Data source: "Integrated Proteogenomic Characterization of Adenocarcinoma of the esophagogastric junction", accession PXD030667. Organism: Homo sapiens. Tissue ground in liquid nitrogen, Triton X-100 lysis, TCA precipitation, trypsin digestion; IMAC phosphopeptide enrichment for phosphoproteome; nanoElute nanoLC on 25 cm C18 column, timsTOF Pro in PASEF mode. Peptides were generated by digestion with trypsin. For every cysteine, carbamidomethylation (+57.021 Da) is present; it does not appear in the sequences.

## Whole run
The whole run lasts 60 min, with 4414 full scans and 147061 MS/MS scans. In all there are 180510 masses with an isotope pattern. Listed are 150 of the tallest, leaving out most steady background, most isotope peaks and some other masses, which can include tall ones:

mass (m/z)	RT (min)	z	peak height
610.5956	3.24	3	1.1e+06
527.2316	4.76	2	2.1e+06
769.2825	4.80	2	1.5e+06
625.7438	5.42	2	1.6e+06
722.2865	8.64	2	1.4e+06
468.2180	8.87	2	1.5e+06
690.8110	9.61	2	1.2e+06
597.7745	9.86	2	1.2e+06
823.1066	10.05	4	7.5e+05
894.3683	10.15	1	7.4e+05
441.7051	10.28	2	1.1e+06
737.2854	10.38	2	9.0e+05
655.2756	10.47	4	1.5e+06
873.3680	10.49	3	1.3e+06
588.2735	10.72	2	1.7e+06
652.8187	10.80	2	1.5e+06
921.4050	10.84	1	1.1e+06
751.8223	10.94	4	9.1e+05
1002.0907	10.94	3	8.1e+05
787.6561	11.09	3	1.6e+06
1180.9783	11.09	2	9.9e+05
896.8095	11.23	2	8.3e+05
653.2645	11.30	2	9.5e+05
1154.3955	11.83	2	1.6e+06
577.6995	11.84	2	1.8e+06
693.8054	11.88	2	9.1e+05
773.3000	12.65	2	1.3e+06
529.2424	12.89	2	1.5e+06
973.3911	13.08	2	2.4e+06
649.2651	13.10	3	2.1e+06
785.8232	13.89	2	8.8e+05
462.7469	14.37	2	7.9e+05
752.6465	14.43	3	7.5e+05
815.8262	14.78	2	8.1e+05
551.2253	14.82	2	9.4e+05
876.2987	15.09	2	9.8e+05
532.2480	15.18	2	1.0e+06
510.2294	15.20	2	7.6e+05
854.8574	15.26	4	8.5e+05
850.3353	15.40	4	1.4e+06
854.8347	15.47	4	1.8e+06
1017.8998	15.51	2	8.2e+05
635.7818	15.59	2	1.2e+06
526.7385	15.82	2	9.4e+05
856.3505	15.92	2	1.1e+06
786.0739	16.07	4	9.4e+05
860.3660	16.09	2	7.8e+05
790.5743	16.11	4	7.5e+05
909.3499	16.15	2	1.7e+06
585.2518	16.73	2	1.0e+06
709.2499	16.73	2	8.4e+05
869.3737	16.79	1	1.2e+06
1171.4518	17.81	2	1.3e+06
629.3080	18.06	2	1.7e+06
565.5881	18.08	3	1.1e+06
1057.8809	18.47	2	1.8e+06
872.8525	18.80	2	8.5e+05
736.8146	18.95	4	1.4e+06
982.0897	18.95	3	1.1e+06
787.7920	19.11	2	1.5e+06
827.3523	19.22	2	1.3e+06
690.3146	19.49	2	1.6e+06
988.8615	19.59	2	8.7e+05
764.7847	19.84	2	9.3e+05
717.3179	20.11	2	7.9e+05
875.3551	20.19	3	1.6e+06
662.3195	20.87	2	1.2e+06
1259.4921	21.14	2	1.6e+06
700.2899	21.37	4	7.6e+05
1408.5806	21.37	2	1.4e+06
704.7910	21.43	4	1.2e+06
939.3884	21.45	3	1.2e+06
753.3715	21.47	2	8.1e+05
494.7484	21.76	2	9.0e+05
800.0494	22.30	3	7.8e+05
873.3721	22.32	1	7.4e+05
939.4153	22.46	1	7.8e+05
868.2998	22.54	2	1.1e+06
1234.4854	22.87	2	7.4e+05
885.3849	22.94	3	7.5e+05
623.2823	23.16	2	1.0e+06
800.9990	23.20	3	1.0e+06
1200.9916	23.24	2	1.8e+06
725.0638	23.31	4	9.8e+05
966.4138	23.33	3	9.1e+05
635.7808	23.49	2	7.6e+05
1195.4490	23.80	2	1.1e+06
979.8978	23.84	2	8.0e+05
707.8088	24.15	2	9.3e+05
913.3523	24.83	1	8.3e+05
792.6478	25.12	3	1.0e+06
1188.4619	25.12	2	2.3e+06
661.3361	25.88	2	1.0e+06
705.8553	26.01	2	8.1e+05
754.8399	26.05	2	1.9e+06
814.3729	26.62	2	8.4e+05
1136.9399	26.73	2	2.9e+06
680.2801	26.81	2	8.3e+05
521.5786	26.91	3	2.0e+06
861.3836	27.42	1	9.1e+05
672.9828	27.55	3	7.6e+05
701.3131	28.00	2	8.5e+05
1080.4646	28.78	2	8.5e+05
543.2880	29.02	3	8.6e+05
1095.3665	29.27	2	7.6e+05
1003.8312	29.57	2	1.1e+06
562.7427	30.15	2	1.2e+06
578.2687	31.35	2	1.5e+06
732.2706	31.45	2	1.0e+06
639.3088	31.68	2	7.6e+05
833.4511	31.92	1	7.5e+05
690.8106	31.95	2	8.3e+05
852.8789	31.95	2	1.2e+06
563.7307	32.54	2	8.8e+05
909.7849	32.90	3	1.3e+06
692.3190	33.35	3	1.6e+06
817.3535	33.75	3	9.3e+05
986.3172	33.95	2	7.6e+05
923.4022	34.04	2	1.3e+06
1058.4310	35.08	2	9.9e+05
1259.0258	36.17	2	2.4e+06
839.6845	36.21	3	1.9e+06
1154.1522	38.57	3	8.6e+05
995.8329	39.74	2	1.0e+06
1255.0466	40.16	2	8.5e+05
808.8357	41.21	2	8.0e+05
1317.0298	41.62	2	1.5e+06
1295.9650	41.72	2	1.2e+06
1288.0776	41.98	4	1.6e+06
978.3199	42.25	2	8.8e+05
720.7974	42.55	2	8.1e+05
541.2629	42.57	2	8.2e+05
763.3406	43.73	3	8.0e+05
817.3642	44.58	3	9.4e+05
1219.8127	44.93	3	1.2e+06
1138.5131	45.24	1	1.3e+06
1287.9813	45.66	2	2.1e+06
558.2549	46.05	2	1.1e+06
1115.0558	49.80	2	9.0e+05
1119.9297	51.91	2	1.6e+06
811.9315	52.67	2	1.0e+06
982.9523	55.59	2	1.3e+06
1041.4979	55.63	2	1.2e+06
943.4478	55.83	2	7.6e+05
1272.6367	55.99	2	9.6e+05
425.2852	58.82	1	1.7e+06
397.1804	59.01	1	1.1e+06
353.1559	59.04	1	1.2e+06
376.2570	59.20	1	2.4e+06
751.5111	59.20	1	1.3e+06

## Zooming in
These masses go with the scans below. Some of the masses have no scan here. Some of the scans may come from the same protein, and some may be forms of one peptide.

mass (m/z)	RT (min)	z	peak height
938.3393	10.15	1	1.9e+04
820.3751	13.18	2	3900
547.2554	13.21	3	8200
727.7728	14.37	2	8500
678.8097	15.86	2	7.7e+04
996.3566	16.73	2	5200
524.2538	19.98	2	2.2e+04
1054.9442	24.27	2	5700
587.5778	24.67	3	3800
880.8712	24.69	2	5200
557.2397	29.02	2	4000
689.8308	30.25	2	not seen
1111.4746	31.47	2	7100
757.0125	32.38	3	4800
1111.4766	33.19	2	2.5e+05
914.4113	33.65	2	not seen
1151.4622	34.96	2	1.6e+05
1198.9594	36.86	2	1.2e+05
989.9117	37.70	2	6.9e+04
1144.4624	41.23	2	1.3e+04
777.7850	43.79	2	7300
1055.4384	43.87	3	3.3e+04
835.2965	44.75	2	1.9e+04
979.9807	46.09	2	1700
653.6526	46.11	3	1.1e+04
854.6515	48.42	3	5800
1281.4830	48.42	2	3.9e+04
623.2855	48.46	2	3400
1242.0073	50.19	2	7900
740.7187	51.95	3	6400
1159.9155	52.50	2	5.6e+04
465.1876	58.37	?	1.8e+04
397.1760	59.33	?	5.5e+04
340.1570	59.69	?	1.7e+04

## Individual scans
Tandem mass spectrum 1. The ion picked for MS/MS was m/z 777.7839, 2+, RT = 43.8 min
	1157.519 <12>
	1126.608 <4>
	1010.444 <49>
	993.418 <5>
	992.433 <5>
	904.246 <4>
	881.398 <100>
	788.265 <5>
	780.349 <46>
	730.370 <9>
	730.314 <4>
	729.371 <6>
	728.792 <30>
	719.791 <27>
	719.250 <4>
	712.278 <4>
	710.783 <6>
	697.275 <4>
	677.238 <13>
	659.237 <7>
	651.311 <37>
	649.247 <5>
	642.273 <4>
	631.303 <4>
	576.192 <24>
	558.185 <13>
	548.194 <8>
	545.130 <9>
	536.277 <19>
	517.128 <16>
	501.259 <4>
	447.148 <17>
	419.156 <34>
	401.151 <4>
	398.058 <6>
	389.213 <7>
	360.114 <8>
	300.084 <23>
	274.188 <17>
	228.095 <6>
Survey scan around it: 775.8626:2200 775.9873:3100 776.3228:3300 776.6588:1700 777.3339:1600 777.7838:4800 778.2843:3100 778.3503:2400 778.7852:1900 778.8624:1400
Ion assignments: y2+ at 274.188, y3+ at 389.213, y4+ at 536.277, y5+ at 651.311, y6+ at 780.349, y7+ at 881.398, y8+ at 1010.444, y9+ at 1157.519, b3+ at 398.058, b4+ at 545.130, b7+ at 904.246, y8-H2O+ at 992.433, y8-NH3+ at 993.418, b3-H3PO4+ at 300.084, b4-H3PO4+ at 447.148, b5-H3PO4+ at 576.192, b6-H3PO4+ at 677.238, a4+ at 517.128, precursor-H3PO4++ at 728.792
Candidates:
#1 DS(+79.97)DFETEDFDVR (confidence 99%)

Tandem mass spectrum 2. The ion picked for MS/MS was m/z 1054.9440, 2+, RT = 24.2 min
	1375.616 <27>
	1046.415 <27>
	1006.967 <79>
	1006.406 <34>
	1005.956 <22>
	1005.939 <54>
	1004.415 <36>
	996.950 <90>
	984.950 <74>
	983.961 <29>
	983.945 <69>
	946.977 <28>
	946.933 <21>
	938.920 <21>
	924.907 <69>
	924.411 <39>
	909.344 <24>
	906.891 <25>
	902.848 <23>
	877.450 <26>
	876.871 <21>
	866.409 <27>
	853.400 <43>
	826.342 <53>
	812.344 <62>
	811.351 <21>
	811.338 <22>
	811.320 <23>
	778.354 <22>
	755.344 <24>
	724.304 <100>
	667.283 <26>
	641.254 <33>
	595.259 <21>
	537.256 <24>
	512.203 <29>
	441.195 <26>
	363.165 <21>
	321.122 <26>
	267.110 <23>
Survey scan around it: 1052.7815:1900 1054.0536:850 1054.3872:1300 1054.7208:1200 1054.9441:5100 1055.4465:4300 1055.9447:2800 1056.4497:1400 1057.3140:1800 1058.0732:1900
Ion assignments: y4+ at 512.203, y5+ at 641.254, y15++ at 826.342, y17++ at 924.411, y18++ at 1004.415, b5+ at 595.259, b6+ at 724.304, b7+ at 811.338, y7-H2O+ at 811.320, precursor-H3PO4++ at 1005.956, precursor-NH3++ at 1046.415, y17++ 13C at 924.907
Candidates:
#1 TCPVHESPSGIDTSETS(+79.97)PK (confidence 60%)
#2 TCPVHESPSGIDTSET(+79.97)SPK (confidence 15%)
#3 TCPVHESPSGIDT(+79.97)SETSPK (confidence 5%)
#4 TCPVHESPSGIDTS(+79.97)ETSPK (confidence 5%)
#5 other (confidence 15%)
The fragments leave the site open.

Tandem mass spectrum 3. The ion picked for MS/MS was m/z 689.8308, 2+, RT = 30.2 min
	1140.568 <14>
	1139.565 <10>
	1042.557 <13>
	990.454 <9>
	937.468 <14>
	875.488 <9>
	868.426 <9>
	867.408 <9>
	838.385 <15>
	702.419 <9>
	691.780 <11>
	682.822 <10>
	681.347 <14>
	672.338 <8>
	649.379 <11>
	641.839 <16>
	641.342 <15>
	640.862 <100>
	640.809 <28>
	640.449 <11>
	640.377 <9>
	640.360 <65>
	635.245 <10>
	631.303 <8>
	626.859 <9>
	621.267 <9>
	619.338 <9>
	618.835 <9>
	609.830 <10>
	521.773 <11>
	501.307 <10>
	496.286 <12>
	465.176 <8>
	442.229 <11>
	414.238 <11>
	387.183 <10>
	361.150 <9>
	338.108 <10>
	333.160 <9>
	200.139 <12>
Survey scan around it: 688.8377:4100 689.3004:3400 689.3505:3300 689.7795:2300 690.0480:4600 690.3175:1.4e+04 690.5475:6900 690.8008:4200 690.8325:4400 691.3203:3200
Ion assignments: y7+ at 838.385, y8+ at 937.468, b4+ at 442.229, y3-H2O+ at 387.183, b7-H2O+ at 681.347, a4+ at 414.238
Candidates:
#1 IAEQVASFQEEK (confidence 60%)
#2 other (confidence 40%)

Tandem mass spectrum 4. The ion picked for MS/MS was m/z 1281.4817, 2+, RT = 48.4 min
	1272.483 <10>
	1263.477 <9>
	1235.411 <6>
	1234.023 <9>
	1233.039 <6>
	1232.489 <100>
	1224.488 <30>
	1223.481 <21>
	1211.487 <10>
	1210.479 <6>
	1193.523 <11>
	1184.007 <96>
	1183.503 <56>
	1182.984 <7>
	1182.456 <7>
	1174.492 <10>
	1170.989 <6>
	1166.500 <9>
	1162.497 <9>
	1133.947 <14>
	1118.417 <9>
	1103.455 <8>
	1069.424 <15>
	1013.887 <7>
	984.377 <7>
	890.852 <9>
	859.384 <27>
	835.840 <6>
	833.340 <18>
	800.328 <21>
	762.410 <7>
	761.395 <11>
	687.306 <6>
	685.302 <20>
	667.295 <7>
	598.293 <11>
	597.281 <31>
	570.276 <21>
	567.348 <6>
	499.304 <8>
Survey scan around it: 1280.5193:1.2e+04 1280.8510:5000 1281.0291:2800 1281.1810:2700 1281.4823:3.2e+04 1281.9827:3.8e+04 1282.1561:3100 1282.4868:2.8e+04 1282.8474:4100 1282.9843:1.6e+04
Ion assignments: y4+ at 597.281, y6+ at 859.384, y8+ at 1103.455, y18++ at 1182.456, b5+ at 570.276, b6+ at 685.302, b7+ at 800.328, y4-H3PO4+ at 499.304, y6-H3PO4+ at 761.395, b6-H2O+ at 667.295, b9-H3PO4+ at 984.377, precursor-H3PO4++ at 1232.489, precursor-H2O++ at 1272.483
Candidates:
#1 TPEELDDS(+79.97)DFETEDFDVRS(+79.97)R (confidence 80%)
#2 TPEELDDSDFET(+79.97)EDFDVRS(+79.97)R (confidence 10%)
The fragments leave the site open.

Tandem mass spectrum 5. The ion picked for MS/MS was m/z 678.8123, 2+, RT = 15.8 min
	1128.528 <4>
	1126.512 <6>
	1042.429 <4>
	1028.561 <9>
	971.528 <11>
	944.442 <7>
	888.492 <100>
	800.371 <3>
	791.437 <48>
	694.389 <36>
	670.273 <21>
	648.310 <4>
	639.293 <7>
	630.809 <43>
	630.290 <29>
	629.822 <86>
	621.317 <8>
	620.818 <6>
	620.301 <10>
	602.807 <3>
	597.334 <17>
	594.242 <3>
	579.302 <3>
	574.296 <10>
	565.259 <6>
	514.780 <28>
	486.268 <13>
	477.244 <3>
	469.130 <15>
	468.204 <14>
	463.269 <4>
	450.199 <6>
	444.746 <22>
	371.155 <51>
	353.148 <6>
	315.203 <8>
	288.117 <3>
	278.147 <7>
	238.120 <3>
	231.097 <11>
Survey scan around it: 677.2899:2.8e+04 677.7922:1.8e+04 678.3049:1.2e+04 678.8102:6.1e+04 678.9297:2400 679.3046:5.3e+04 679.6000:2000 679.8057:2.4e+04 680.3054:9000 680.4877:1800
Ion assignments: y3+ at 315.203, y6+ at 597.334, y7+ at 694.389, y8+ at 791.437, y9+ at 888.492, y9++ at 444.746, y11+ at 1126.512, b2+ at 231.097, b3+ at 288.117, b4+ at 469.130, b10+ at 1042.429, y10-H3PO4+ at 971.528, y10-H3PO4++ at 486.268, y11-H3PO4+ at 1028.561, y11-H3PO4++ at 514.780, y12-H3PO4++ at 579.302, b4-H3PO4+ at 371.155, b5-H3PO4+ at 468.204, b6-H3PO4+ at 565.259, b10-H3PO4+ at 944.442, precursor-H3PO4++ at 629.822, int(PPPGQ) at 477.244, int(PPPPGQ) at 574.296
Candidates:
#1 TEGT(+79.97)PPPPGQPAK (confidence 99%)

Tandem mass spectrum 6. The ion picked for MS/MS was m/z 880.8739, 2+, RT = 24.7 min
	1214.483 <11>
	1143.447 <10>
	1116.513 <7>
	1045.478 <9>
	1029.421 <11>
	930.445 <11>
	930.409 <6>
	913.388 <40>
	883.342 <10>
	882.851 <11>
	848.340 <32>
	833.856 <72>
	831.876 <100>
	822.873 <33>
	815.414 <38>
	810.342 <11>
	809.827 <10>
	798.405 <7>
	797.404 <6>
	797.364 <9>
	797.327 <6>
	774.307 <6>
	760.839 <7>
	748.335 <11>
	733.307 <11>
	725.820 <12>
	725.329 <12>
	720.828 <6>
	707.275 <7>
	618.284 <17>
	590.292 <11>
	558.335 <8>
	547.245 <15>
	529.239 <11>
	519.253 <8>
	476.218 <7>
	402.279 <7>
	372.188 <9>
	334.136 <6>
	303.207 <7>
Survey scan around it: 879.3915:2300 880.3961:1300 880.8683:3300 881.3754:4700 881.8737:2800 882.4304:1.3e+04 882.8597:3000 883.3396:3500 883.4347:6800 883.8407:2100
Ion assignments: y2+ at 303.207, y3+ at 402.279, y7+ at 913.388, y9+ at 1143.447, y10+ at 1214.483, y13++ at 774.307, y14++ at 809.827, b6+ at 547.245, b7+ at 618.284, b8+ at 733.307, b9+ at 848.340, y5-H3PO4+ at 558.335, y7-H3PO4+ at 815.414, y8-H3PO4+ at 930.445, y9-H3PO4+ at 1045.478, y10-H3PO4+ at 1116.513, y13-H3PO4++ at 725.329, y14-H3PO4++ at 760.839, b6-H2O+ at 529.239, a6+ at 519.253, a7+ at 590.292, precursor-H3PO4++ at 831.876, int(GEF) at 334.136
Candidates:
#1 AAAGEFADDPCSS(+79.97)VKR (confidence 60%)
#2 AAAGEFADDPCS(+79.97)SVKR (confidence 40%)
The fragments leave the site open.

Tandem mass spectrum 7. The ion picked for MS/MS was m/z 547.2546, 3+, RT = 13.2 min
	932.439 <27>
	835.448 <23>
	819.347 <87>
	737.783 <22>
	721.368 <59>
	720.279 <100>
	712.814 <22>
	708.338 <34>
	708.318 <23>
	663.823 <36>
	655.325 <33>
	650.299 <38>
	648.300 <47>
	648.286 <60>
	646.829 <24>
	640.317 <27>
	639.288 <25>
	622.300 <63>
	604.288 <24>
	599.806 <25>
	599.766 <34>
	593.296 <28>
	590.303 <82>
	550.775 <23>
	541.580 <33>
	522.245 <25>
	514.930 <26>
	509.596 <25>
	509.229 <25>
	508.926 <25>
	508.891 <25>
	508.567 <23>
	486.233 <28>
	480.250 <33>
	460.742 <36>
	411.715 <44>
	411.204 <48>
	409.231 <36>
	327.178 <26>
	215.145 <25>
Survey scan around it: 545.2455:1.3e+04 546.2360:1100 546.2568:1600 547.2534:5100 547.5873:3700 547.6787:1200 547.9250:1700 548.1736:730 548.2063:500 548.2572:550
Ion assignments: y3+ at 409.231, y6+ at 720.279, y7+ at 819.347, y8+ at 932.439, y10++ at 599.766, y11++ at 648.300, y12++ at 712.814, b6+ at 708.338, b7++ at 411.204, b8++ at 460.742, y6-H3PO4+ at 622.300, y7-H3PO4+ at 721.368, y9-H2O++ at 522.245, y10-H3PO4++ at 550.775, y11-H2O++ at 639.288, y12-H3PO4++ at 663.823, b9-H2O++ at 480.250, precursor-NH3+++ at 541.580
Candidates:
#1 SKEPHELVGSS(+79.97)PHR (confidence 95%)

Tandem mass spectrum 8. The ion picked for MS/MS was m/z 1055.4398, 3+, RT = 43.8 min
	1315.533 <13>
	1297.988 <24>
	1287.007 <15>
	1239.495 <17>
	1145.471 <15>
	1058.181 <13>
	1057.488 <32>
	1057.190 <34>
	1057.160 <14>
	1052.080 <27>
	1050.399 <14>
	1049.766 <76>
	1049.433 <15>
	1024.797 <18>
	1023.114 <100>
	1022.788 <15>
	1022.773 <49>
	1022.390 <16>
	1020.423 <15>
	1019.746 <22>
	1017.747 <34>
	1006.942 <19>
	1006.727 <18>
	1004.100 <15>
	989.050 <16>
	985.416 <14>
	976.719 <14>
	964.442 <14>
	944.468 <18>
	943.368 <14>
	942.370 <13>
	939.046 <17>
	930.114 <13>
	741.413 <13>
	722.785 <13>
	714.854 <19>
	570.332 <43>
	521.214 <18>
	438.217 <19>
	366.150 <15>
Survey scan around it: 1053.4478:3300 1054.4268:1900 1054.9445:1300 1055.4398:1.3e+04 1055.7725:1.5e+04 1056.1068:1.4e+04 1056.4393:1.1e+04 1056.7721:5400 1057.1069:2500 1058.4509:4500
Ion assignments: y5+ at 570.332, y12++ at 714.854, y19++ at 1145.471, y26+++ at 1017.747, b22++ at 1297.988, precursor-H3PO4+++ at 1022.788, precursor-H2O+++ at 1049.433, precursor-NH3+++ at 1049.766
Candidates:
#1 LPEGPVDS(+79.97)EDDEEEDEEIDRTDPLQGR (confidence 60%)
#2 other (confidence 40%)

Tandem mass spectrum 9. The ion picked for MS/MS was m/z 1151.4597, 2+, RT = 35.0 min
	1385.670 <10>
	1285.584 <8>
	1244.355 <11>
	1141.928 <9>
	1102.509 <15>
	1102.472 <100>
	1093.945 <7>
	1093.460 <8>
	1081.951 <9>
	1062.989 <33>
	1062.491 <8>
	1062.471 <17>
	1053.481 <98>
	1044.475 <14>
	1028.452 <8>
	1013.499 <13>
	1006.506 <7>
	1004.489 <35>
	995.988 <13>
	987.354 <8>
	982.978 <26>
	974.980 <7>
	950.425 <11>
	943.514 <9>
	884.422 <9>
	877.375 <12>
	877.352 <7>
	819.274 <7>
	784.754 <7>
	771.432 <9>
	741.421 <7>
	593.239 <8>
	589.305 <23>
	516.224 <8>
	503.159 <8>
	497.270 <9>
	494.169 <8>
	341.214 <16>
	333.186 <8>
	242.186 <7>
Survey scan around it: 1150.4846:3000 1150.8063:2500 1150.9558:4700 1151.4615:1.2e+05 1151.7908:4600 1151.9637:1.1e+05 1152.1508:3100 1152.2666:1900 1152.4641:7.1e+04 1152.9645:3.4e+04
Ion assignments: y3+ at 333.186, y6+ at 589.305, b6+ at 819.274, b9+ at 1244.355, y12-NH3+ at 1285.584, b4-H3PO4+ at 494.169, b5-H3PO4+ at 593.239, precursor-H3PO4++ at 1102.472
Candidates:
#1 S(+79.97)RTS(+79.97)VQT(+79.97)EDDQLIAGQSAR (confidence 60%)
#2 S(+79.97)RT(+79.97)SVQT(+79.97)EDDQLIAGQSAR (confidence 15%)
#3 SRT(+79.97)S(+79.97)VQT(+79.97)EDDQLIAGQSAR (confidence 15%)
The fragments leave the site open.

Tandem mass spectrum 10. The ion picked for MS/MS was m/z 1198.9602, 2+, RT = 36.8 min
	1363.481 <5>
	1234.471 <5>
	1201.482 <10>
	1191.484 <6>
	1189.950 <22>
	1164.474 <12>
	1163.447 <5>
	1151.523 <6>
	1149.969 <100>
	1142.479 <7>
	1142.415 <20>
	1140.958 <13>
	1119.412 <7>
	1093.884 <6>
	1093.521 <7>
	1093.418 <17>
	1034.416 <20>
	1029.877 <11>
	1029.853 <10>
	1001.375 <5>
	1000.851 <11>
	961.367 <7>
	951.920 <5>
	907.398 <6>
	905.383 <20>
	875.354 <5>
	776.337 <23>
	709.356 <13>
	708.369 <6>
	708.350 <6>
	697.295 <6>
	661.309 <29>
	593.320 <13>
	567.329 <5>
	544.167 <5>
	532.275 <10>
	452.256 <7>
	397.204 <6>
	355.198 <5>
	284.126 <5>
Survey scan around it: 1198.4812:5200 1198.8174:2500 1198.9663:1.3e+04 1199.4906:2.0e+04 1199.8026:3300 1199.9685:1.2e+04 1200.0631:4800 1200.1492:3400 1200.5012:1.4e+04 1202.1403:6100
Ion assignments: y4+ at 532.275, y5+ at 661.309, y6+ at 776.337, y7+ at 905.383, y8+ at 1034.416, y9+ at 1163.447, y16++ at 1000.851, y18++ at 1093.884, y19++ at 1142.415, b4+ at 397.204, b6+ at 593.320, b7+ at 708.350, b8+ at 875.354, b10+ at 1119.412, b12+ at 1363.481, y19-H3PO4++ at 1093.418, precursor-H3PO4++ at 1149.969, precursor-H2O++ at 1189.950
Candidates:
#1 LPEGPVDS(+79.97)EDDEEEDEEIDR (confidence 99%)

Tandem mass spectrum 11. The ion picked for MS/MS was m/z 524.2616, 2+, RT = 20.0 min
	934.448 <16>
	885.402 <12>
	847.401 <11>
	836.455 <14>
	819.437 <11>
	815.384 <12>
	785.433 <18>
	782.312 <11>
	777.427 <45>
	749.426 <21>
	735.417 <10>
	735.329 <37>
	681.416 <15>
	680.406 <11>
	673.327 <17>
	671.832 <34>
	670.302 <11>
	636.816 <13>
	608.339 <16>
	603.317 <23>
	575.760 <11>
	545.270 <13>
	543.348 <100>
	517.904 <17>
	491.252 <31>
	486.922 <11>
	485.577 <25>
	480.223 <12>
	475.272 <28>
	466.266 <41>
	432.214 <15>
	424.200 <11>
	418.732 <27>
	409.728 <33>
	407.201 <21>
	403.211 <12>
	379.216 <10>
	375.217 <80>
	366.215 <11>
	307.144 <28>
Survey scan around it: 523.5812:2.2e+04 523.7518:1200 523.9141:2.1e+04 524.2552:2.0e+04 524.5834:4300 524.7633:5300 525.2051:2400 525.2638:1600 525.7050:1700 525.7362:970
Ion assignments: y5+ at 543.348, y6+ at 680.406, y7+ at 847.401, y7++ at 424.200, y8+ at 934.448, y7-H3PO4+ at 749.426, y7-H3PO4++ at 375.217, y8-H3PO4+ at 836.455, y8-H3PO4++ at 418.732, b4-H3PO4+ at 407.201, b6-H3PO4+ at 603.317, precursor-H3PO4++ at 475.272
Candidates:
#1 LSS(+79.97)HPVLSK (confidence 99%)

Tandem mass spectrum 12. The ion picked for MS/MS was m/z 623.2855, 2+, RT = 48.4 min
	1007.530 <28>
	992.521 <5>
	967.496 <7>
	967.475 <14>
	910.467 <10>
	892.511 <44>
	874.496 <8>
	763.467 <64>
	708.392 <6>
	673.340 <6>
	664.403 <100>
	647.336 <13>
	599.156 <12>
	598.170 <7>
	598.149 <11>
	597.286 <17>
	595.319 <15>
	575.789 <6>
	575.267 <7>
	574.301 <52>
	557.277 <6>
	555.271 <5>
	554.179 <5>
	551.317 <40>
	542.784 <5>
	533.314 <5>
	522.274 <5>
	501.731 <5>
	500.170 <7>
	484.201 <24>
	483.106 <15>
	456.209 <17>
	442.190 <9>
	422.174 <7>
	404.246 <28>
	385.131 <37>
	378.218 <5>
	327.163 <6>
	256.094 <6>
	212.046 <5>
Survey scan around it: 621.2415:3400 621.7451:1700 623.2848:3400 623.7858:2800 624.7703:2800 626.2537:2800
Ion assignments: y4+ at 404.246, y5+ at 551.317, y6+ at 664.403, y7+ at 763.467, y8+ at 892.511, y9+ at 1007.530, b4+ at 483.106, y5-H2O+ at 533.314, y8-H2O+ at 874.496, b3-H3PO4+ at 256.094, b4-H3PO4+ at 385.131, b5-H3PO4+ at 484.201, b6-H3PO4+ at 597.286, precursor-H3PO4++ at 574.301
Candidates:
#1 S(+79.97)ADEVLFTGVK (confidence 99%)

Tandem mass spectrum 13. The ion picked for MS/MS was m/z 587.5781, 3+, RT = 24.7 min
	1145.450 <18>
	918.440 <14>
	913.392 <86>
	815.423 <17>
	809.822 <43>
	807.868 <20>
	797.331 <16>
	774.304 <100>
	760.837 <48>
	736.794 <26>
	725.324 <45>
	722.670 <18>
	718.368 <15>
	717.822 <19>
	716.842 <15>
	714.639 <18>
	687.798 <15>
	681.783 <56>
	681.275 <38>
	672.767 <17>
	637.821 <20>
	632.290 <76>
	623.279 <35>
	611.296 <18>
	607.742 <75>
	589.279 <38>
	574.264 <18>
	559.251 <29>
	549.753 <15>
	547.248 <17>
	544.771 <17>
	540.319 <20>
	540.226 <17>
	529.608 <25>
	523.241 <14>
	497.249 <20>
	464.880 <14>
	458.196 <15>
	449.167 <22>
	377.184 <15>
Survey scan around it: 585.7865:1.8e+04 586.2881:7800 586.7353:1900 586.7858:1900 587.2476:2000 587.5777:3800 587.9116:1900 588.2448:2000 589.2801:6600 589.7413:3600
Ion assignments: y7+ at 913.392, y10++ at 607.742, y11++ at 681.275, y13++ at 774.304, y14++ at 809.822, b6+ at 547.248, y6-H3PO4+ at 718.368, y7-H3PO4+ at 815.423, y9-H3PO4++ at 523.241, y11-H3PO4++ at 632.290, y11-NH3++ at 672.767, y12-H2O++ at 736.794, y13-H3PO4++ at 725.324, y14-H3PO4++ at 760.837, y11++ 13C at 681.783
Candidates:
#1 AAAGEFADDPCSS(+79.97)VKR (confidence 50%)
#2 AAAGEFADDPCS(+79.97)SVKR (confidence 40%)
The fragments leave the site open.

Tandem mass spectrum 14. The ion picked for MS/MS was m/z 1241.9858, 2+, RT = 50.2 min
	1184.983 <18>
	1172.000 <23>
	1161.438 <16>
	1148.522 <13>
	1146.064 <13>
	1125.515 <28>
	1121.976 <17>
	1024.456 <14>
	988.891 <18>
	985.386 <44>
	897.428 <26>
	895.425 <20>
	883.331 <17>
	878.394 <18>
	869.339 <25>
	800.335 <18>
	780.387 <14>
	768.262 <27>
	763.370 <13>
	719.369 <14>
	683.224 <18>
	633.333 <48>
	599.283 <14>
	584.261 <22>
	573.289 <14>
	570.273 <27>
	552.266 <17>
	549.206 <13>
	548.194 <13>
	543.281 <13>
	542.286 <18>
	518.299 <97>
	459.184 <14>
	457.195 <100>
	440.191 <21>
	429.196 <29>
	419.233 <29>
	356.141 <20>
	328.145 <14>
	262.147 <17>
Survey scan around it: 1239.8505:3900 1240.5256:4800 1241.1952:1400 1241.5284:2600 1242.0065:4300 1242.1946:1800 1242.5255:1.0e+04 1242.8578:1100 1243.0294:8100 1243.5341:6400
Ion assignments: -
Candidates: none found

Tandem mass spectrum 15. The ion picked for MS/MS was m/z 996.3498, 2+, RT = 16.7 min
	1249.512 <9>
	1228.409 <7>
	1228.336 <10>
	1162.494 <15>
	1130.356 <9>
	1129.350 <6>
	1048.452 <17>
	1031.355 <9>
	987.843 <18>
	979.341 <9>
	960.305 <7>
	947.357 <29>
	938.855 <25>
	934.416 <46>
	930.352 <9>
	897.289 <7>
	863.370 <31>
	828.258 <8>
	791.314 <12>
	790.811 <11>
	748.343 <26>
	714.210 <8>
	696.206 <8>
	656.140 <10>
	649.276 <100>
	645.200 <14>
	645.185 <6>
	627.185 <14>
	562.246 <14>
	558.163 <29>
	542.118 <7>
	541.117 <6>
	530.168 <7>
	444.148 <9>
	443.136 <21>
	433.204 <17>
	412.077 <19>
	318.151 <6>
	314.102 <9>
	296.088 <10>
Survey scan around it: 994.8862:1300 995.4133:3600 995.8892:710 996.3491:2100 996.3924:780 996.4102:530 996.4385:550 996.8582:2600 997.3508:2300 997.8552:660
Ion assignments: y5+ at 649.276, y8+ at 934.416, y10+ at 1048.452, precursor-H3PO4++ at 947.357, precursor-NH3++ at 987.843
Candidates:
#1 ASCAEET(+79.97)DGGVEGEEEDK (confidence 40%)
#2 AS(+79.97)CAEETDGGVEGEEEDK (confidence 20%)
#3 other (confidence 40%)
The fragments leave the site open.

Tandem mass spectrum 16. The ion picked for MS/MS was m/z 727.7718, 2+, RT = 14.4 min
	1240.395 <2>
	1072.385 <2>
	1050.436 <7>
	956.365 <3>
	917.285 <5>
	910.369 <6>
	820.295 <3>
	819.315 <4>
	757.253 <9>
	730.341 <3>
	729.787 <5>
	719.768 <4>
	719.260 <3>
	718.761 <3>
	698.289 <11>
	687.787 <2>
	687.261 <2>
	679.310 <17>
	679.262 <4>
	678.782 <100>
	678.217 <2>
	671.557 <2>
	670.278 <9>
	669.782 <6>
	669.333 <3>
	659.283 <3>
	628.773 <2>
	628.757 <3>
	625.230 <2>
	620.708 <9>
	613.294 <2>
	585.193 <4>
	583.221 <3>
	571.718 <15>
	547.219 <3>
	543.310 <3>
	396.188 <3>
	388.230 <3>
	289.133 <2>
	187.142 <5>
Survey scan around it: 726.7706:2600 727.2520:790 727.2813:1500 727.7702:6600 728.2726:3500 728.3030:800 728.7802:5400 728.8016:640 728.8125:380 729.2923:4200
Ion assignments: y6+ at 757.253, y7+ at 917.285, y9++ at 585.193, y10+ at 1240.395, y10++ at 620.708, b6+ at 698.289, b8+ at 910.369, y2-H2O+ at 289.133, y6-H3PO4+ at 659.283, y7-H3PO4+ at 819.315, y8-H3PO4+ at 956.365, y10-H3PO4++ at 571.718, b10-H3PO4+ at 1050.436, a2+ at 187.142, precursor-H3PO4++ at 678.782, precursor-H2O++ at 718.761, precursor-NH3++ at 719.260, precursor-NH3++ 13C at 719.768
Candidates:
#1 TIADHCPDS(+79.97)ACK (confidence 99%)

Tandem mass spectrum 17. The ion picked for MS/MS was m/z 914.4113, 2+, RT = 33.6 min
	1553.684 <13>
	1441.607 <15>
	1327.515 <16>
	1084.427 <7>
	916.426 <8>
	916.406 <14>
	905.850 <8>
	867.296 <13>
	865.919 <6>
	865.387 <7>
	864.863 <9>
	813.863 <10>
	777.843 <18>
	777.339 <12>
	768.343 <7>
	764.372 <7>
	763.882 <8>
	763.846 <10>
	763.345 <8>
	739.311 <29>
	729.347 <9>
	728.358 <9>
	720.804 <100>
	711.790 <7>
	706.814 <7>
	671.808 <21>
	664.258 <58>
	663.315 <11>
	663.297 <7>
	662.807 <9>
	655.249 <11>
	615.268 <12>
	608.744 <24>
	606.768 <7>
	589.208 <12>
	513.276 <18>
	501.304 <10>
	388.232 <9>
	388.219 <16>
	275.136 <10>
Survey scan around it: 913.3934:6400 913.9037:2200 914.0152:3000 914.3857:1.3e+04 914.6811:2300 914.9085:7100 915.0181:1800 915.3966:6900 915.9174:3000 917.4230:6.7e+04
Ion assignments: y3+ at 275.136, y4+ at 388.219, y5+ at 501.304, b6+ at 739.311, b9+ at 1084.427, b11+ at 1327.515, b11++ at 664.258, b12++ at 720.804, b13+ at 1553.684, b13++ at 777.339, b5-H3PO4+ at 513.276, b11-H3PO4++ at 615.268, b11-H2O++ at 655.249, b12-H3PO4++ at 671.808, b12-H2O++ at 711.790, b13-H3PO4++ at 728.358, b13-H2O++ at 768.343, b14-H3PO4++ at 763.882, b13++ 13C at 777.843
Candidates:
#1 SRTS(+79.97)VQTEDDQLIAGQ (confidence 40%)
#2 S(+79.97)RTSVQTEDDQLIAGQ (confidence 35%)
#3 SRT(+79.97)SVQTEDDQLIAGQ (confidence 15%)
The fragments leave the site open.

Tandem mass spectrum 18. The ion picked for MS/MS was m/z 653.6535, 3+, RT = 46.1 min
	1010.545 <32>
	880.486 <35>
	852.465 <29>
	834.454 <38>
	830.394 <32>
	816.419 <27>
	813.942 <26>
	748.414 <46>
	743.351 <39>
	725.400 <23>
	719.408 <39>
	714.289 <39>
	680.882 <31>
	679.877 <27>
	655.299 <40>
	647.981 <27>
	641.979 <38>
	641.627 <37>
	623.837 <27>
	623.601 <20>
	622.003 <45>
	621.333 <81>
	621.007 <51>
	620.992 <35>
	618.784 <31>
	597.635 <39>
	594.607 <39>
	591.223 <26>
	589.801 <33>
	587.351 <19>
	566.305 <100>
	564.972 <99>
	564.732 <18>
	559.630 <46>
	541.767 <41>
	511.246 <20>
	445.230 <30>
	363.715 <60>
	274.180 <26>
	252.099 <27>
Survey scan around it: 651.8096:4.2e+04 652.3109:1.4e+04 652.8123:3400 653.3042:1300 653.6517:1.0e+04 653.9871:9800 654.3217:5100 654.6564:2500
Ion assignments: y5+ at 587.351, y7+ at 852.465, y11++ at 679.877, y12++ at 748.414, b6+ at 714.289, b12++ at 743.351, y7-H2O+ at 834.454, precursor-H3PO4+++ at 621.007, precursor-NH3+++ at 647.981
Candidates:
#1 APS(+79.97)QHIFFVQHIEAVR (confidence 90%)

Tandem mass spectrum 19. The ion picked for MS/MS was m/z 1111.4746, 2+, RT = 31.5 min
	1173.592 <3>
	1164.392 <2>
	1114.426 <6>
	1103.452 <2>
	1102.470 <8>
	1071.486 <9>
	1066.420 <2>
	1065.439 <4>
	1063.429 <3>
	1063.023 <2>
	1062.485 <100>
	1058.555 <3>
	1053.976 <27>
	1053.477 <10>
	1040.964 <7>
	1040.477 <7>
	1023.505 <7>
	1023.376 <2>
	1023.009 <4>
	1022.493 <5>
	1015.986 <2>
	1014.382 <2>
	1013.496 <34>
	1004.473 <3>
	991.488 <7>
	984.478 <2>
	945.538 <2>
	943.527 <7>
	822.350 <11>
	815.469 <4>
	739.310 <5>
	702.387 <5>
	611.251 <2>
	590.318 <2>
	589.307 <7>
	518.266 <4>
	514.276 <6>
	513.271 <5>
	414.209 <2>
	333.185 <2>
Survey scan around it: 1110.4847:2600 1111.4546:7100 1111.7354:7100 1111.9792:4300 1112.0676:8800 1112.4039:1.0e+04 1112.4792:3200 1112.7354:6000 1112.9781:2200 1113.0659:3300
Ion assignments: y3+ at 333.185, y5+ at 518.266, y6+ at 589.307, y7+ at 702.387, y8+ at 815.469, y9+ at 943.527, y10+ at 1058.555, b5+ at 611.251, b6+ at 739.310, b9+ at 1164.392, b4-H3PO4+ at 414.209, b5-H3PO4+ at 513.271, b7-H3PO4+ at 822.350, b9-H3PO4+ at 1066.420, precursor-H3PO4++ at 1062.485, precursor-H2O++ at 1102.470
Candidates:
#1 SRTS(+79.97)VQT(+79.97)EDDQLIAGQSAR (confidence 45%)
#2 S(+79.97)RTSVQT(+79.97)EDDQLIAGQSAR (confidence 30%)
#3 SRT(+79.97)SVQT(+79.97)EDDQLIAGQSAR (confidence 20%)
The fragments leave the site open.

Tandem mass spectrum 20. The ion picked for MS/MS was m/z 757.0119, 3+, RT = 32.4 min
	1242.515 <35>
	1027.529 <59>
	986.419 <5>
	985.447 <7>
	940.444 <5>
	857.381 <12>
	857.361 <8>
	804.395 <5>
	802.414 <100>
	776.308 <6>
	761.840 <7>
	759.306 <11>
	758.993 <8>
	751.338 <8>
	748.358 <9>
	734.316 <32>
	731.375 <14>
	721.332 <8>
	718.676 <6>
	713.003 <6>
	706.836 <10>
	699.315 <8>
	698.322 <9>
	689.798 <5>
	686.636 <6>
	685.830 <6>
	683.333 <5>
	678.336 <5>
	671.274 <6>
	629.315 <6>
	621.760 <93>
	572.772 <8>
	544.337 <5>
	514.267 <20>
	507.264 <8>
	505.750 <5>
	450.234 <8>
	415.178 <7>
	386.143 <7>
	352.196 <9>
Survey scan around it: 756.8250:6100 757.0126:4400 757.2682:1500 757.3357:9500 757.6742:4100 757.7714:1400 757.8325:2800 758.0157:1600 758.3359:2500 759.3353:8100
Ion assignments: y5+ at 671.274, y7+ at 857.381, y10+ at 1242.515, y10++ at 621.760, y12++ at 734.316, b3+ at 352.196, b7+ at 731.375, b8+ at 802.414, b9++ at 450.234, b10+ at 1027.529, b10++ at 514.267, b13++ at 706.836, y10-H3PO4++ at 572.772, b10-NH3++ at 505.750, b13-NH3++ at 698.322, precursor-NH3+++ at 751.338
Candidates:
#1 TLHPAPNAPQPCQVSS(+79.97)LSER (confidence 60%)
#2 TLHPAPNAPQPCQVSSLS(+79.97)ER (confidence 25%)
#3 TLHPAPNAPQPCQVS(+79.97)SLSER (confidence 5%)
The fragments leave the site open.

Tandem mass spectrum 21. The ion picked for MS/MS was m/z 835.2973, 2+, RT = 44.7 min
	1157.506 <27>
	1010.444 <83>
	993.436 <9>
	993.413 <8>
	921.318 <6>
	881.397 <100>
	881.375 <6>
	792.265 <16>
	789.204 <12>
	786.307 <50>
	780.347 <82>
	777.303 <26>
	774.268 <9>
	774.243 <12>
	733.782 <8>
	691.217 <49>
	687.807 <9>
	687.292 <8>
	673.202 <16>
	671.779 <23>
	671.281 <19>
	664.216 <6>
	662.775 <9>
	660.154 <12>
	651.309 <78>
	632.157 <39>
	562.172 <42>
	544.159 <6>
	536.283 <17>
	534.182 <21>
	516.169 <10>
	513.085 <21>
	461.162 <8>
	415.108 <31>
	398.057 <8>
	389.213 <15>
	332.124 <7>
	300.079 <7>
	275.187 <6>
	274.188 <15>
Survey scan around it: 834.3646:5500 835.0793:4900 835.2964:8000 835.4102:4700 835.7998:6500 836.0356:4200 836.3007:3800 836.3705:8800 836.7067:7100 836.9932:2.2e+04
Compared with scan 1, this peptide measures about 115.03 Da heavier. The peaks in common include scan 1's y2+, y3+, y4+, y5+, y6+, y7+, y8+ and y9+. Moved by the same mass: that scan's b3+ to 513.085 (b4+ here), b4+ to 660.154 (b5+ here).
Ion assignments: y2+ at 274.188, y3+ at 389.213, y4+ at 536.283, y5+ at 651.309, y6+ at 780.347, y7+ at 881.397, y8+ at 1010.444, y9+ at 1157.506, b3+ at 398.057, b4+ at 513.085, b5+ at 660.154, b6+ at 789.204, y8-NH3+ at 993.413, y11-H3PO4++ at 671.281, b3-H3PO4+ at 300.079, b4-H3PO4+ at 415.108, b5-H3PO4+ at 562.172, b6-H3PO4+ at 691.217, b7-H3PO4+ at 792.265, b8-H3PO4+ at 921.318, a5+ at 632.157, precursor-H3PO4++ at 786.307, y11-H3PO4++ 13C at 671.779
Candidates:
#1 DDS(+79.97)DFETEDFDVR (confidence 99%)

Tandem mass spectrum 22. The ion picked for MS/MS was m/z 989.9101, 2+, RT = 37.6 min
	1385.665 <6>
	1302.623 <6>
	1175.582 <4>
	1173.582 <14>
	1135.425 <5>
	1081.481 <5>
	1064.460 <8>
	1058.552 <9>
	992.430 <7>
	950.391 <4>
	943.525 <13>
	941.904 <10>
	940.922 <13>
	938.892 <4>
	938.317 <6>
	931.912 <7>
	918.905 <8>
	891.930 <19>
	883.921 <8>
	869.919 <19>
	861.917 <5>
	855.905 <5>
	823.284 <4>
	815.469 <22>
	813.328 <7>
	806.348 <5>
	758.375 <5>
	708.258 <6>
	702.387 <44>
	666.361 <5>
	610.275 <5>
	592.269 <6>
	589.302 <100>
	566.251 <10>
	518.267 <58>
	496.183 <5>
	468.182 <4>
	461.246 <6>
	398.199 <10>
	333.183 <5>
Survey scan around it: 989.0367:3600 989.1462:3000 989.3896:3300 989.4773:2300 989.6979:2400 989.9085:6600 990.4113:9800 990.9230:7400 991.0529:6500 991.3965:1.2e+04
Ion assignments: y3+ at 333.183, y4+ at 461.246, y5+ at 518.267, y6+ at 589.302, y7+ at 702.387, y8+ at 815.469, y9+ at 943.525, y10+ at 1058.552, y11+ at 1173.582, y12+ at 1302.623, y14++ at 806.348, b4+ at 496.183, y13-H3PO4+ at 1385.665, b4-H3PO4+ at 398.199, b6-H3PO4+ at 708.258, b7-H3PO4+ at 823.284, b8-H3PO4+ at 938.317, a4+ at 468.182, precursor-H3PO4++ at 940.922
Candidates:
#1 TS(+79.97)VQT(+79.97)EDDQLIAGQSAR (confidence 75%)
#2 T(+79.97)SVQT(+79.97)EDDQLIAGQSAR (confidence 20%)
The fragments leave the site open.

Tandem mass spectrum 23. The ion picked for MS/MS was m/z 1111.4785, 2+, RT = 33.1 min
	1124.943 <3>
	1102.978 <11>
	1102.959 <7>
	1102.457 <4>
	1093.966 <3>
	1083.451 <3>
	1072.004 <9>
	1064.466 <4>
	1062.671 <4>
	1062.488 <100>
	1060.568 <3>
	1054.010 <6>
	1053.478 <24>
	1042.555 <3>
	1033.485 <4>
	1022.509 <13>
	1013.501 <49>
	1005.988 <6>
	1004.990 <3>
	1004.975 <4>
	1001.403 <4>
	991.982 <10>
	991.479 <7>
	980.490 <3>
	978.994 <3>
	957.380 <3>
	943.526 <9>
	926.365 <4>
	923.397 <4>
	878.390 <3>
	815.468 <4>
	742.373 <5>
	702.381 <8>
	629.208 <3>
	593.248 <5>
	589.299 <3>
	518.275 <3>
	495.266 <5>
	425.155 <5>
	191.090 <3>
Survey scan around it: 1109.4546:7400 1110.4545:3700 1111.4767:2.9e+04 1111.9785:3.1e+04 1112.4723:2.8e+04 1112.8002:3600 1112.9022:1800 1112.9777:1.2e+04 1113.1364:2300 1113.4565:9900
Ion assignments: y5+ at 518.275, y6+ at 589.299, y7+ at 702.381, y8+ at 815.468, y9+ at 943.526, b3+ at 425.155, y18-H3PO4++ at 978.994, b5-H3PO4+ at 593.248, precursor-H3PO4++ at 1062.488, precursor-H2O++ at 1102.457, precursor-NH3++ at 1102.959
Candidates:
#1 S(+79.97)RTS(+79.97)VQTEDDQLIAGQSAR (confidence 55%)
#2 S(+79.97)RT(+79.97)SVQTEDDQLIAGQSAR (confidence 15%)
#3 S(+79.97)RTSVQT(+79.97)EDDQLIAGQSAR (confidence 10%)
#4 other (confidence 20%)
The fragments leave the site open.

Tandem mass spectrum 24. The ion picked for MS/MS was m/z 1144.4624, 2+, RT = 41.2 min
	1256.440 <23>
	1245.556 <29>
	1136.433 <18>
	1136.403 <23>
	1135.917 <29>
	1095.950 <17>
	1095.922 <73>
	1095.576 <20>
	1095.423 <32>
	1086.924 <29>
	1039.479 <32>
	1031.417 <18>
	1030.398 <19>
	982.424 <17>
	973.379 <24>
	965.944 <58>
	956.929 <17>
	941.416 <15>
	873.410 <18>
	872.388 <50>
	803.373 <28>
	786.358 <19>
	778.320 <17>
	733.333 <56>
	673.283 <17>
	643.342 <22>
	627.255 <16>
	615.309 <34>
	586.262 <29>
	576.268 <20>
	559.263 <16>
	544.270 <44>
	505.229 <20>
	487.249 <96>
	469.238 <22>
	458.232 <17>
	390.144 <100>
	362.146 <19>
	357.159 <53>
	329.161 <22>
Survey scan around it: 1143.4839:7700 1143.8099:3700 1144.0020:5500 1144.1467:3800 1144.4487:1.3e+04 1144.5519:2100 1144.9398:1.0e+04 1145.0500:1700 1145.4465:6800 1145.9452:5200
Ion assignments: y4+ at 487.249, y6+ at 615.309, y8+ at 872.388, y11+ at 1256.440, b3+ at 390.144, b5+ at 586.262, b6+ at 733.333, y4-H2O+ at 469.238, y9-H3PO4+ at 941.416, b7-H2O+ at 786.358, a3+ at 362.146, int(CPV) at 357.159, int(PVFAEV) at 643.342
Candidates:
#1 TQCPVFAEVGCS(+79.97)PCGAPDQK (confidence 90%)

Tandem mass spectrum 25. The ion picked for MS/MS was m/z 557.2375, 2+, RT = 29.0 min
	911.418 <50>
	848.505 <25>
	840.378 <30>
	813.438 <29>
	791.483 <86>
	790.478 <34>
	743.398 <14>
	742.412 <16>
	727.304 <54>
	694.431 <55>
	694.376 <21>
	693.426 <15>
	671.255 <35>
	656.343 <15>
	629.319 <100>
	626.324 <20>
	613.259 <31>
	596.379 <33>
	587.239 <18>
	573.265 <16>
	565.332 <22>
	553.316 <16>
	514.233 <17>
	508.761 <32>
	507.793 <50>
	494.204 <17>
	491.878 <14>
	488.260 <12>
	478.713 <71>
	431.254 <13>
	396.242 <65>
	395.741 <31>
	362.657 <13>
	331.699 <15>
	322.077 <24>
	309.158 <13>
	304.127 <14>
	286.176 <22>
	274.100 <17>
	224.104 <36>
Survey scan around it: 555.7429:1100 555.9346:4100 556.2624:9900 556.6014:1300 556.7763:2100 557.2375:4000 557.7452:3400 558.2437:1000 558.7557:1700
Ion assignments: y5+ at 613.259, y6+ at 727.304, y7+ at 840.378, y8+ at 911.418, b3+ at 274.100, y6-H3PO4+ at 629.319, y7-H3PO4+ at 742.412, y8-H3PO4+ at 813.438
Candidates:
#1 SDALNS(+79.97)AIDK (confidence 90%)

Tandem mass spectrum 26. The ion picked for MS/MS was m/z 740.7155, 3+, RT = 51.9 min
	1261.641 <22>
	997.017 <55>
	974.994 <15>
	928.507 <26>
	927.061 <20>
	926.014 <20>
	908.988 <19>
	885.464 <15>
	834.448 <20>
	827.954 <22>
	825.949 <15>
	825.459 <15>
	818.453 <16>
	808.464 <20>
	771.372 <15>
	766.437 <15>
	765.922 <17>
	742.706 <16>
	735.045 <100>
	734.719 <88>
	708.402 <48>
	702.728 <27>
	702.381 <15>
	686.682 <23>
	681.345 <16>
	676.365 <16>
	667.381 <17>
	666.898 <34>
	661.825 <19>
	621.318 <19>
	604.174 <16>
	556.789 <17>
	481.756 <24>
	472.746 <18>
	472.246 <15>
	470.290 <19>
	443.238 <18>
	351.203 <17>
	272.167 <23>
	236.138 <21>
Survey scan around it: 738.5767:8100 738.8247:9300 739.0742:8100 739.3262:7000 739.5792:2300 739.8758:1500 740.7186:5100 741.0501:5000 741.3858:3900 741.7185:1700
Ion assignments: y2+ at 272.167, y17++ at 997.017, b17++ at 974.994, y8-NH3++ at 472.746, y13-H3PO4++ at 666.898, b7-H2O+ at 885.464, b7-H2O++ at 443.238, b8-NH3++ at 472.246, b10-H2O++ at 556.789, b11-H2O++ at 621.318, b15-H2O++ at 818.453, b17-H3PO4++ at 926.014, precursor-H2O+++ at 734.719, precursor-NH3+++ at 735.045
Candidates:
#1 QVYYHVLGLGEPLALKS(+79.97)PR (confidence 60%)
#2 other (confidence 40%)

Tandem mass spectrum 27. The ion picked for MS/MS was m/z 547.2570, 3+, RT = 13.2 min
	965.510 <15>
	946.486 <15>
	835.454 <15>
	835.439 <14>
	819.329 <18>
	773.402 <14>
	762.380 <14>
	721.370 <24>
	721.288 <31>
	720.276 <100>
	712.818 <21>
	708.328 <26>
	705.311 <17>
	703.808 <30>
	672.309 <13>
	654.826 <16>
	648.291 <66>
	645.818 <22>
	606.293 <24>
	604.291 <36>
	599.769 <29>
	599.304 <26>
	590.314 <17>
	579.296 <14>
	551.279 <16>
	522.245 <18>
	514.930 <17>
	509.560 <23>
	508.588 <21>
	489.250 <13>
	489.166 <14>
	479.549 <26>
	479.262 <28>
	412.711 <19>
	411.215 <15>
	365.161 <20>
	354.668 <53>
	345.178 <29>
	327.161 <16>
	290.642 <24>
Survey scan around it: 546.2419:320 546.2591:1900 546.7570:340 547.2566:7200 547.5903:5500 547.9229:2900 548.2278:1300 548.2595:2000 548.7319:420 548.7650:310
Same precursor as scan 7 and at about the same time. Shared peaks include scan 7's b6+, y6+, y10++, y11++ and y12++.
Ion assignments: y6+ at 720.276, y10++ at 599.769, y11++ at 648.291, y12++ at 712.818, b3+ at 345.178, b5+ at 579.296, b6+ at 708.328, b6++ at 354.668, b7++ at 411.215, b9++ at 489.250, y7-H3PO4+ at 721.370, y9-H2O++ at 522.245, y11-H3PO4++ at 599.304, y12-H2O++ at 703.808, b3-H2O+ at 327.161, int(HELV) at 479.262
Candidates:
#1 SKEPHELVGSS(+79.97)PHR (confidence 85%)
#2 SKEPHELVGS(+79.97)SPHR (confidence 15%)
The fragments leave the site open.

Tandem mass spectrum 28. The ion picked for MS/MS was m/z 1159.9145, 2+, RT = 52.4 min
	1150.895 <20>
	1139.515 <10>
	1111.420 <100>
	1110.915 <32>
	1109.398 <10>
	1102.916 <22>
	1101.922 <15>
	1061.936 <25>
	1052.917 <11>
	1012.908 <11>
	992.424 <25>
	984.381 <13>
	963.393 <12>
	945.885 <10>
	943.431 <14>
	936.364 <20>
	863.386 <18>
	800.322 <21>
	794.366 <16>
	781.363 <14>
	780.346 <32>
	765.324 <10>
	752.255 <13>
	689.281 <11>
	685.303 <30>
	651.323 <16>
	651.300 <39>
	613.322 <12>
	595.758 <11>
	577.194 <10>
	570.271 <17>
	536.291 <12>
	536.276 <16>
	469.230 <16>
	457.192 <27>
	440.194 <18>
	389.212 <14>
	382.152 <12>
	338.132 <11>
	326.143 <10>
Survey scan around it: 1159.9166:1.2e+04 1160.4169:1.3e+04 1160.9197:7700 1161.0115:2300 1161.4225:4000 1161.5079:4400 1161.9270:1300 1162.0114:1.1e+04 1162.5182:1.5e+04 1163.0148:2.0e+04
Compared with scan 21, this peptide measures about 649.23 Da heavier. The peaks in common include that scan's y3+, y4+, y5+ and y6+.
Ion assignments: y3+ at 389.212, y4+ at 536.276, y5+ at 651.300, y6+ at 780.346, y17++ at 1109.398, b4+ at 457.192, b5+ at 570.271, b6+ at 685.303, b7+ at 800.322, y7-H3PO4+ at 863.386, y8-H3PO4+ at 992.424, y9-H3PO4+ at 1139.515, b9-H3PO4+ at 984.381, precursor-H3PO4++ at 1110.915, precursor-H2O++ at 1150.895
Candidates:
#1 TPEELDDS(+79.97)DFET(+79.97)EDFDVR (confidence 99%)

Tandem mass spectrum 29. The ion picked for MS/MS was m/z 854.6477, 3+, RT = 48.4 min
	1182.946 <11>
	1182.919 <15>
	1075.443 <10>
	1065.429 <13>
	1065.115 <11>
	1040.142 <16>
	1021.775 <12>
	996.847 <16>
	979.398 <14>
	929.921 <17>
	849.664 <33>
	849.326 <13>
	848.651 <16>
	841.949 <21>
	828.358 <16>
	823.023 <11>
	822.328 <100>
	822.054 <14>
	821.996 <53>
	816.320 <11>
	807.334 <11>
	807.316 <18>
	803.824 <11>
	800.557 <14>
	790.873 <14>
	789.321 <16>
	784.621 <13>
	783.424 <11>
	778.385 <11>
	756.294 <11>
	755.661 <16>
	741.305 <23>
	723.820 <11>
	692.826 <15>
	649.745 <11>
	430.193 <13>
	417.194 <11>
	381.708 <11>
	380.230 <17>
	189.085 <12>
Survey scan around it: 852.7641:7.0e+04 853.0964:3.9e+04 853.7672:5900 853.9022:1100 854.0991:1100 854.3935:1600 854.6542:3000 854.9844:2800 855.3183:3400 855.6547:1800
Ion assignments: y6++ at 430.193, y15++ at 996.847, y12-H3PO4++ at 789.321, precursor-H3PO4+++ at 821.996, precursor-H2O+++ at 848.651, precursor-H3PO4+++ 13C at 822.328
Candidates:
#1 TPEELDDSDFET(+79.97)EDFDVRS(+79.97)R (confidence 30%)
#2 TPEELDDS(+79.97)DFETEDFDVRS(+79.97)R (confidence 20%)
#3 T(+79.97)PEELDDSDFETEDFDVRS(+79.97)R (confidence 5%)
#4 other (confidence 45%)
The fragments leave the site open.

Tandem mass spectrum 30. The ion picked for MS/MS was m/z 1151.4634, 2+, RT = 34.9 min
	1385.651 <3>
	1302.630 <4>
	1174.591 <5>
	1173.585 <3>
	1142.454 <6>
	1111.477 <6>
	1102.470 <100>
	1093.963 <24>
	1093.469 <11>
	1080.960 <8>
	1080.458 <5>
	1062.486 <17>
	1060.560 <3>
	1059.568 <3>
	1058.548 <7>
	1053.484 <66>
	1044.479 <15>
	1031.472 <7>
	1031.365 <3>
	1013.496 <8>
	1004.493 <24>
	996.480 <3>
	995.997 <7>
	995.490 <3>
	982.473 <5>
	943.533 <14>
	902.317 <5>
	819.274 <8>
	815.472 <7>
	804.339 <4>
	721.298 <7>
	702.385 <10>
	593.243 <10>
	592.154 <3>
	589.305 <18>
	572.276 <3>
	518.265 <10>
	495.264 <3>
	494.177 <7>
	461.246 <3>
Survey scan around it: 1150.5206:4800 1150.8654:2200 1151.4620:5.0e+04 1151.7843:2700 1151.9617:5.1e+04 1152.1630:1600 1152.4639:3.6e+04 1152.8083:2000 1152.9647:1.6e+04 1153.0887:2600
Ion assignments: y4+ at 461.246, y5+ at 518.265, y6+ at 589.305, y7+ at 702.385, y8+ at 815.472, y9+ at 943.533, y10+ at 1058.548, y11+ at 1173.585, y12+ at 1302.630, b4+ at 592.154, b6+ at 819.274, y6-NH3+ at 572.276, y13-H3PO4+ at 1385.651, b4-H3PO4+ at 494.177, b5-H3PO4+ at 593.243, b6-H3PO4+ at 721.298, b7-H3PO4+ at 902.317, b8-H3PO4+ at 1031.365, precursor-H3PO4++ at 1102.470, precursor-H2O++ at 1142.454
Candidates:
#1 S(+79.97)RTS(+79.97)VQT(+79.97)EDDQLIAGQSAR (confidence 30%)
#2 SRT(+79.97)S(+79.97)VQT(+79.97)EDDQLIAGQSAR (confidence 15%)
#3 S(+79.97)RT(+79.97)SVQT(+79.97)EDDQLIAGQSAR (confidence 5%)
#4 other (confidence 50%)
The fragments leave the site open.

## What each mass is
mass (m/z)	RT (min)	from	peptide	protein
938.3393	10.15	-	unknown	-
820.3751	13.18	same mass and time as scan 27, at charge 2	SKEPHELVGSS(+79.97)PHR (site uncertain)	GON4L
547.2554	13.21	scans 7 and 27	SKEPHELVGSS(+79.97)PHR	GON4L
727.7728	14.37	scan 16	TIADHCPDS(+79.97)ACK	CTNNA1
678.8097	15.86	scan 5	TEGT(+79.97)PPPPGQPAK	HECTD4
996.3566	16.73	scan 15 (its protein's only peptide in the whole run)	ASCAEET(+79.97)DGGVEGEEEDK (only a guess)	FMR1, if the peptide is right (rests on one peptide)
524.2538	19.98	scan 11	LSS(+79.97)HPVLSK	SNX5
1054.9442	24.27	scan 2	TCPVHESPSGIDTSETS(+79.97)PK (site uncertain)	GON4L
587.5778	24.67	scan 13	AAAGEFADDPCSS(+79.97)VKR (site uncertain)	CTNNA1
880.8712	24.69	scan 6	AAAGEFADDPCSS(+79.97)VKR (site uncertain)	CTNNA1
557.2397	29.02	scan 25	SDALNS(+79.97)AIDK	CTNNA1
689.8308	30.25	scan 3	IAEQVASFQEEK (uncertain)	CTNNA1, if the peptide is right
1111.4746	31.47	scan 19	SRTS(+79.97)VQT(+79.97)EDDQLIAGQSAR (site uncertain)	CTNNA1 (or a close relative)
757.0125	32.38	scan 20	TLHPAPNAPQPCQVSS(+79.97)LSER (site uncertain)	PLCD3
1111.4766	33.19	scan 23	S(+79.97)RTS(+79.97)VQTEDDQLIAGQSAR (uncertain)	CTNNA1 (or a close relative), if the peptide is right
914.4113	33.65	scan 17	SRTS(+79.97)VQTEDDQLIAGQ (site uncertain)	CTNNA1 (or a close relative)
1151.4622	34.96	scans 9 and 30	S(+79.97)RTS(+79.97)VQT(+79.97)EDDQLIAGQSAR (site uncertain)	CTNNA1 (or a close relative)
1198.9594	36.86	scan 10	LPEGPVDS(+79.97)EDDEEEDEEIDR	RAPGEF6
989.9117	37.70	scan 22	TS(+79.97)VQT(+79.97)EDDQLIAGQSAR (site uncertain)	CTNNA1 (or a close relative)
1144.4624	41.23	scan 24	TQCPVFAEVGCS(+79.97)PCGAPDQK	HECTD4
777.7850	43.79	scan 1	DS(+79.97)DFETEDFDVR	CTNNA1
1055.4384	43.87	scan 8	LPEGPVDS(+79.97)EDDEEEDEEIDRTDPLQGR (uncertain)	RAPGEF6, if the peptide is right
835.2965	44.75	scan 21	DDS(+79.97)DFETEDFDVR	CTNNA1
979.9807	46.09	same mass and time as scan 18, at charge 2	APS(+79.97)QHIFFVQHIEAVR	PLCD3
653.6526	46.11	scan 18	APS(+79.97)QHIFFVQHIEAVR	PLCD3
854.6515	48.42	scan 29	TPEELDDSDFET(+79.97)EDFDVRS(+79.97)R (only a guess)	CTNNA1, if the peptide is right
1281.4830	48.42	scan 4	TPEELDDS(+79.97)DFETEDFDVRS(+79.97)R (site uncertain)	CTNNA1
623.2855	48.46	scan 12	S(+79.97)ADEVLFTGVK	SNX5
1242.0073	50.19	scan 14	unknown	-
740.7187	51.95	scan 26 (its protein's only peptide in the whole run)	QVYYHVLGLGEPLALKS(+79.97)PR (uncertain)	NRM, if the peptide is right (rests on one peptide)
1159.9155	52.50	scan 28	TPEELDDS(+79.97)DFET(+79.97)EDFDVR	CTNNA1
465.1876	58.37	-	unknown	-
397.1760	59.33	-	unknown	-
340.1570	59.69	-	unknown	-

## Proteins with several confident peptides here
- Scans 1, 4, 6, 9, 13, 16, 17, 19, 21, 22, 25 and 28: 10 peptides of Catenin alpha-1 (CTNNA1, P35221). These scans cover residues 106-121, 361-370, 634-670 and 762-773 of its 906 residues. 3 of the peptides could also come from a close relative. Scans 3, 23, 29 and 30 may belong here too.
- Scans 2, 7 and 27: 2 peptides of GON-4-like protein (GON4L, Q3T8J9). These scans cover residues 1886-1899 and 2091-2109 of its 2241 residues.
- Scans 5 and 24: 2 peptides of Probable E3 ubiquitin-protein ligase HECTD4 (HECTD4, Q9Y4D8). These scans cover residues 584-603 and 2077-2089 of its 3996 residues.
- Scans 11 and 12: 2 peptides of Sorting nexin-5 (SNX5, Q9Y5X3). These scans cover residues 150-158 and 193-203 of its 404 residues.
- Scans 18 and 20: 2 peptides of 1-phosphatidylinositol 4,5-bisphosphate phosphodiesterase delta-3 (PLCD3, Q8N3E9). These scans cover residues 103-118 and 542-561 of its 789 residues.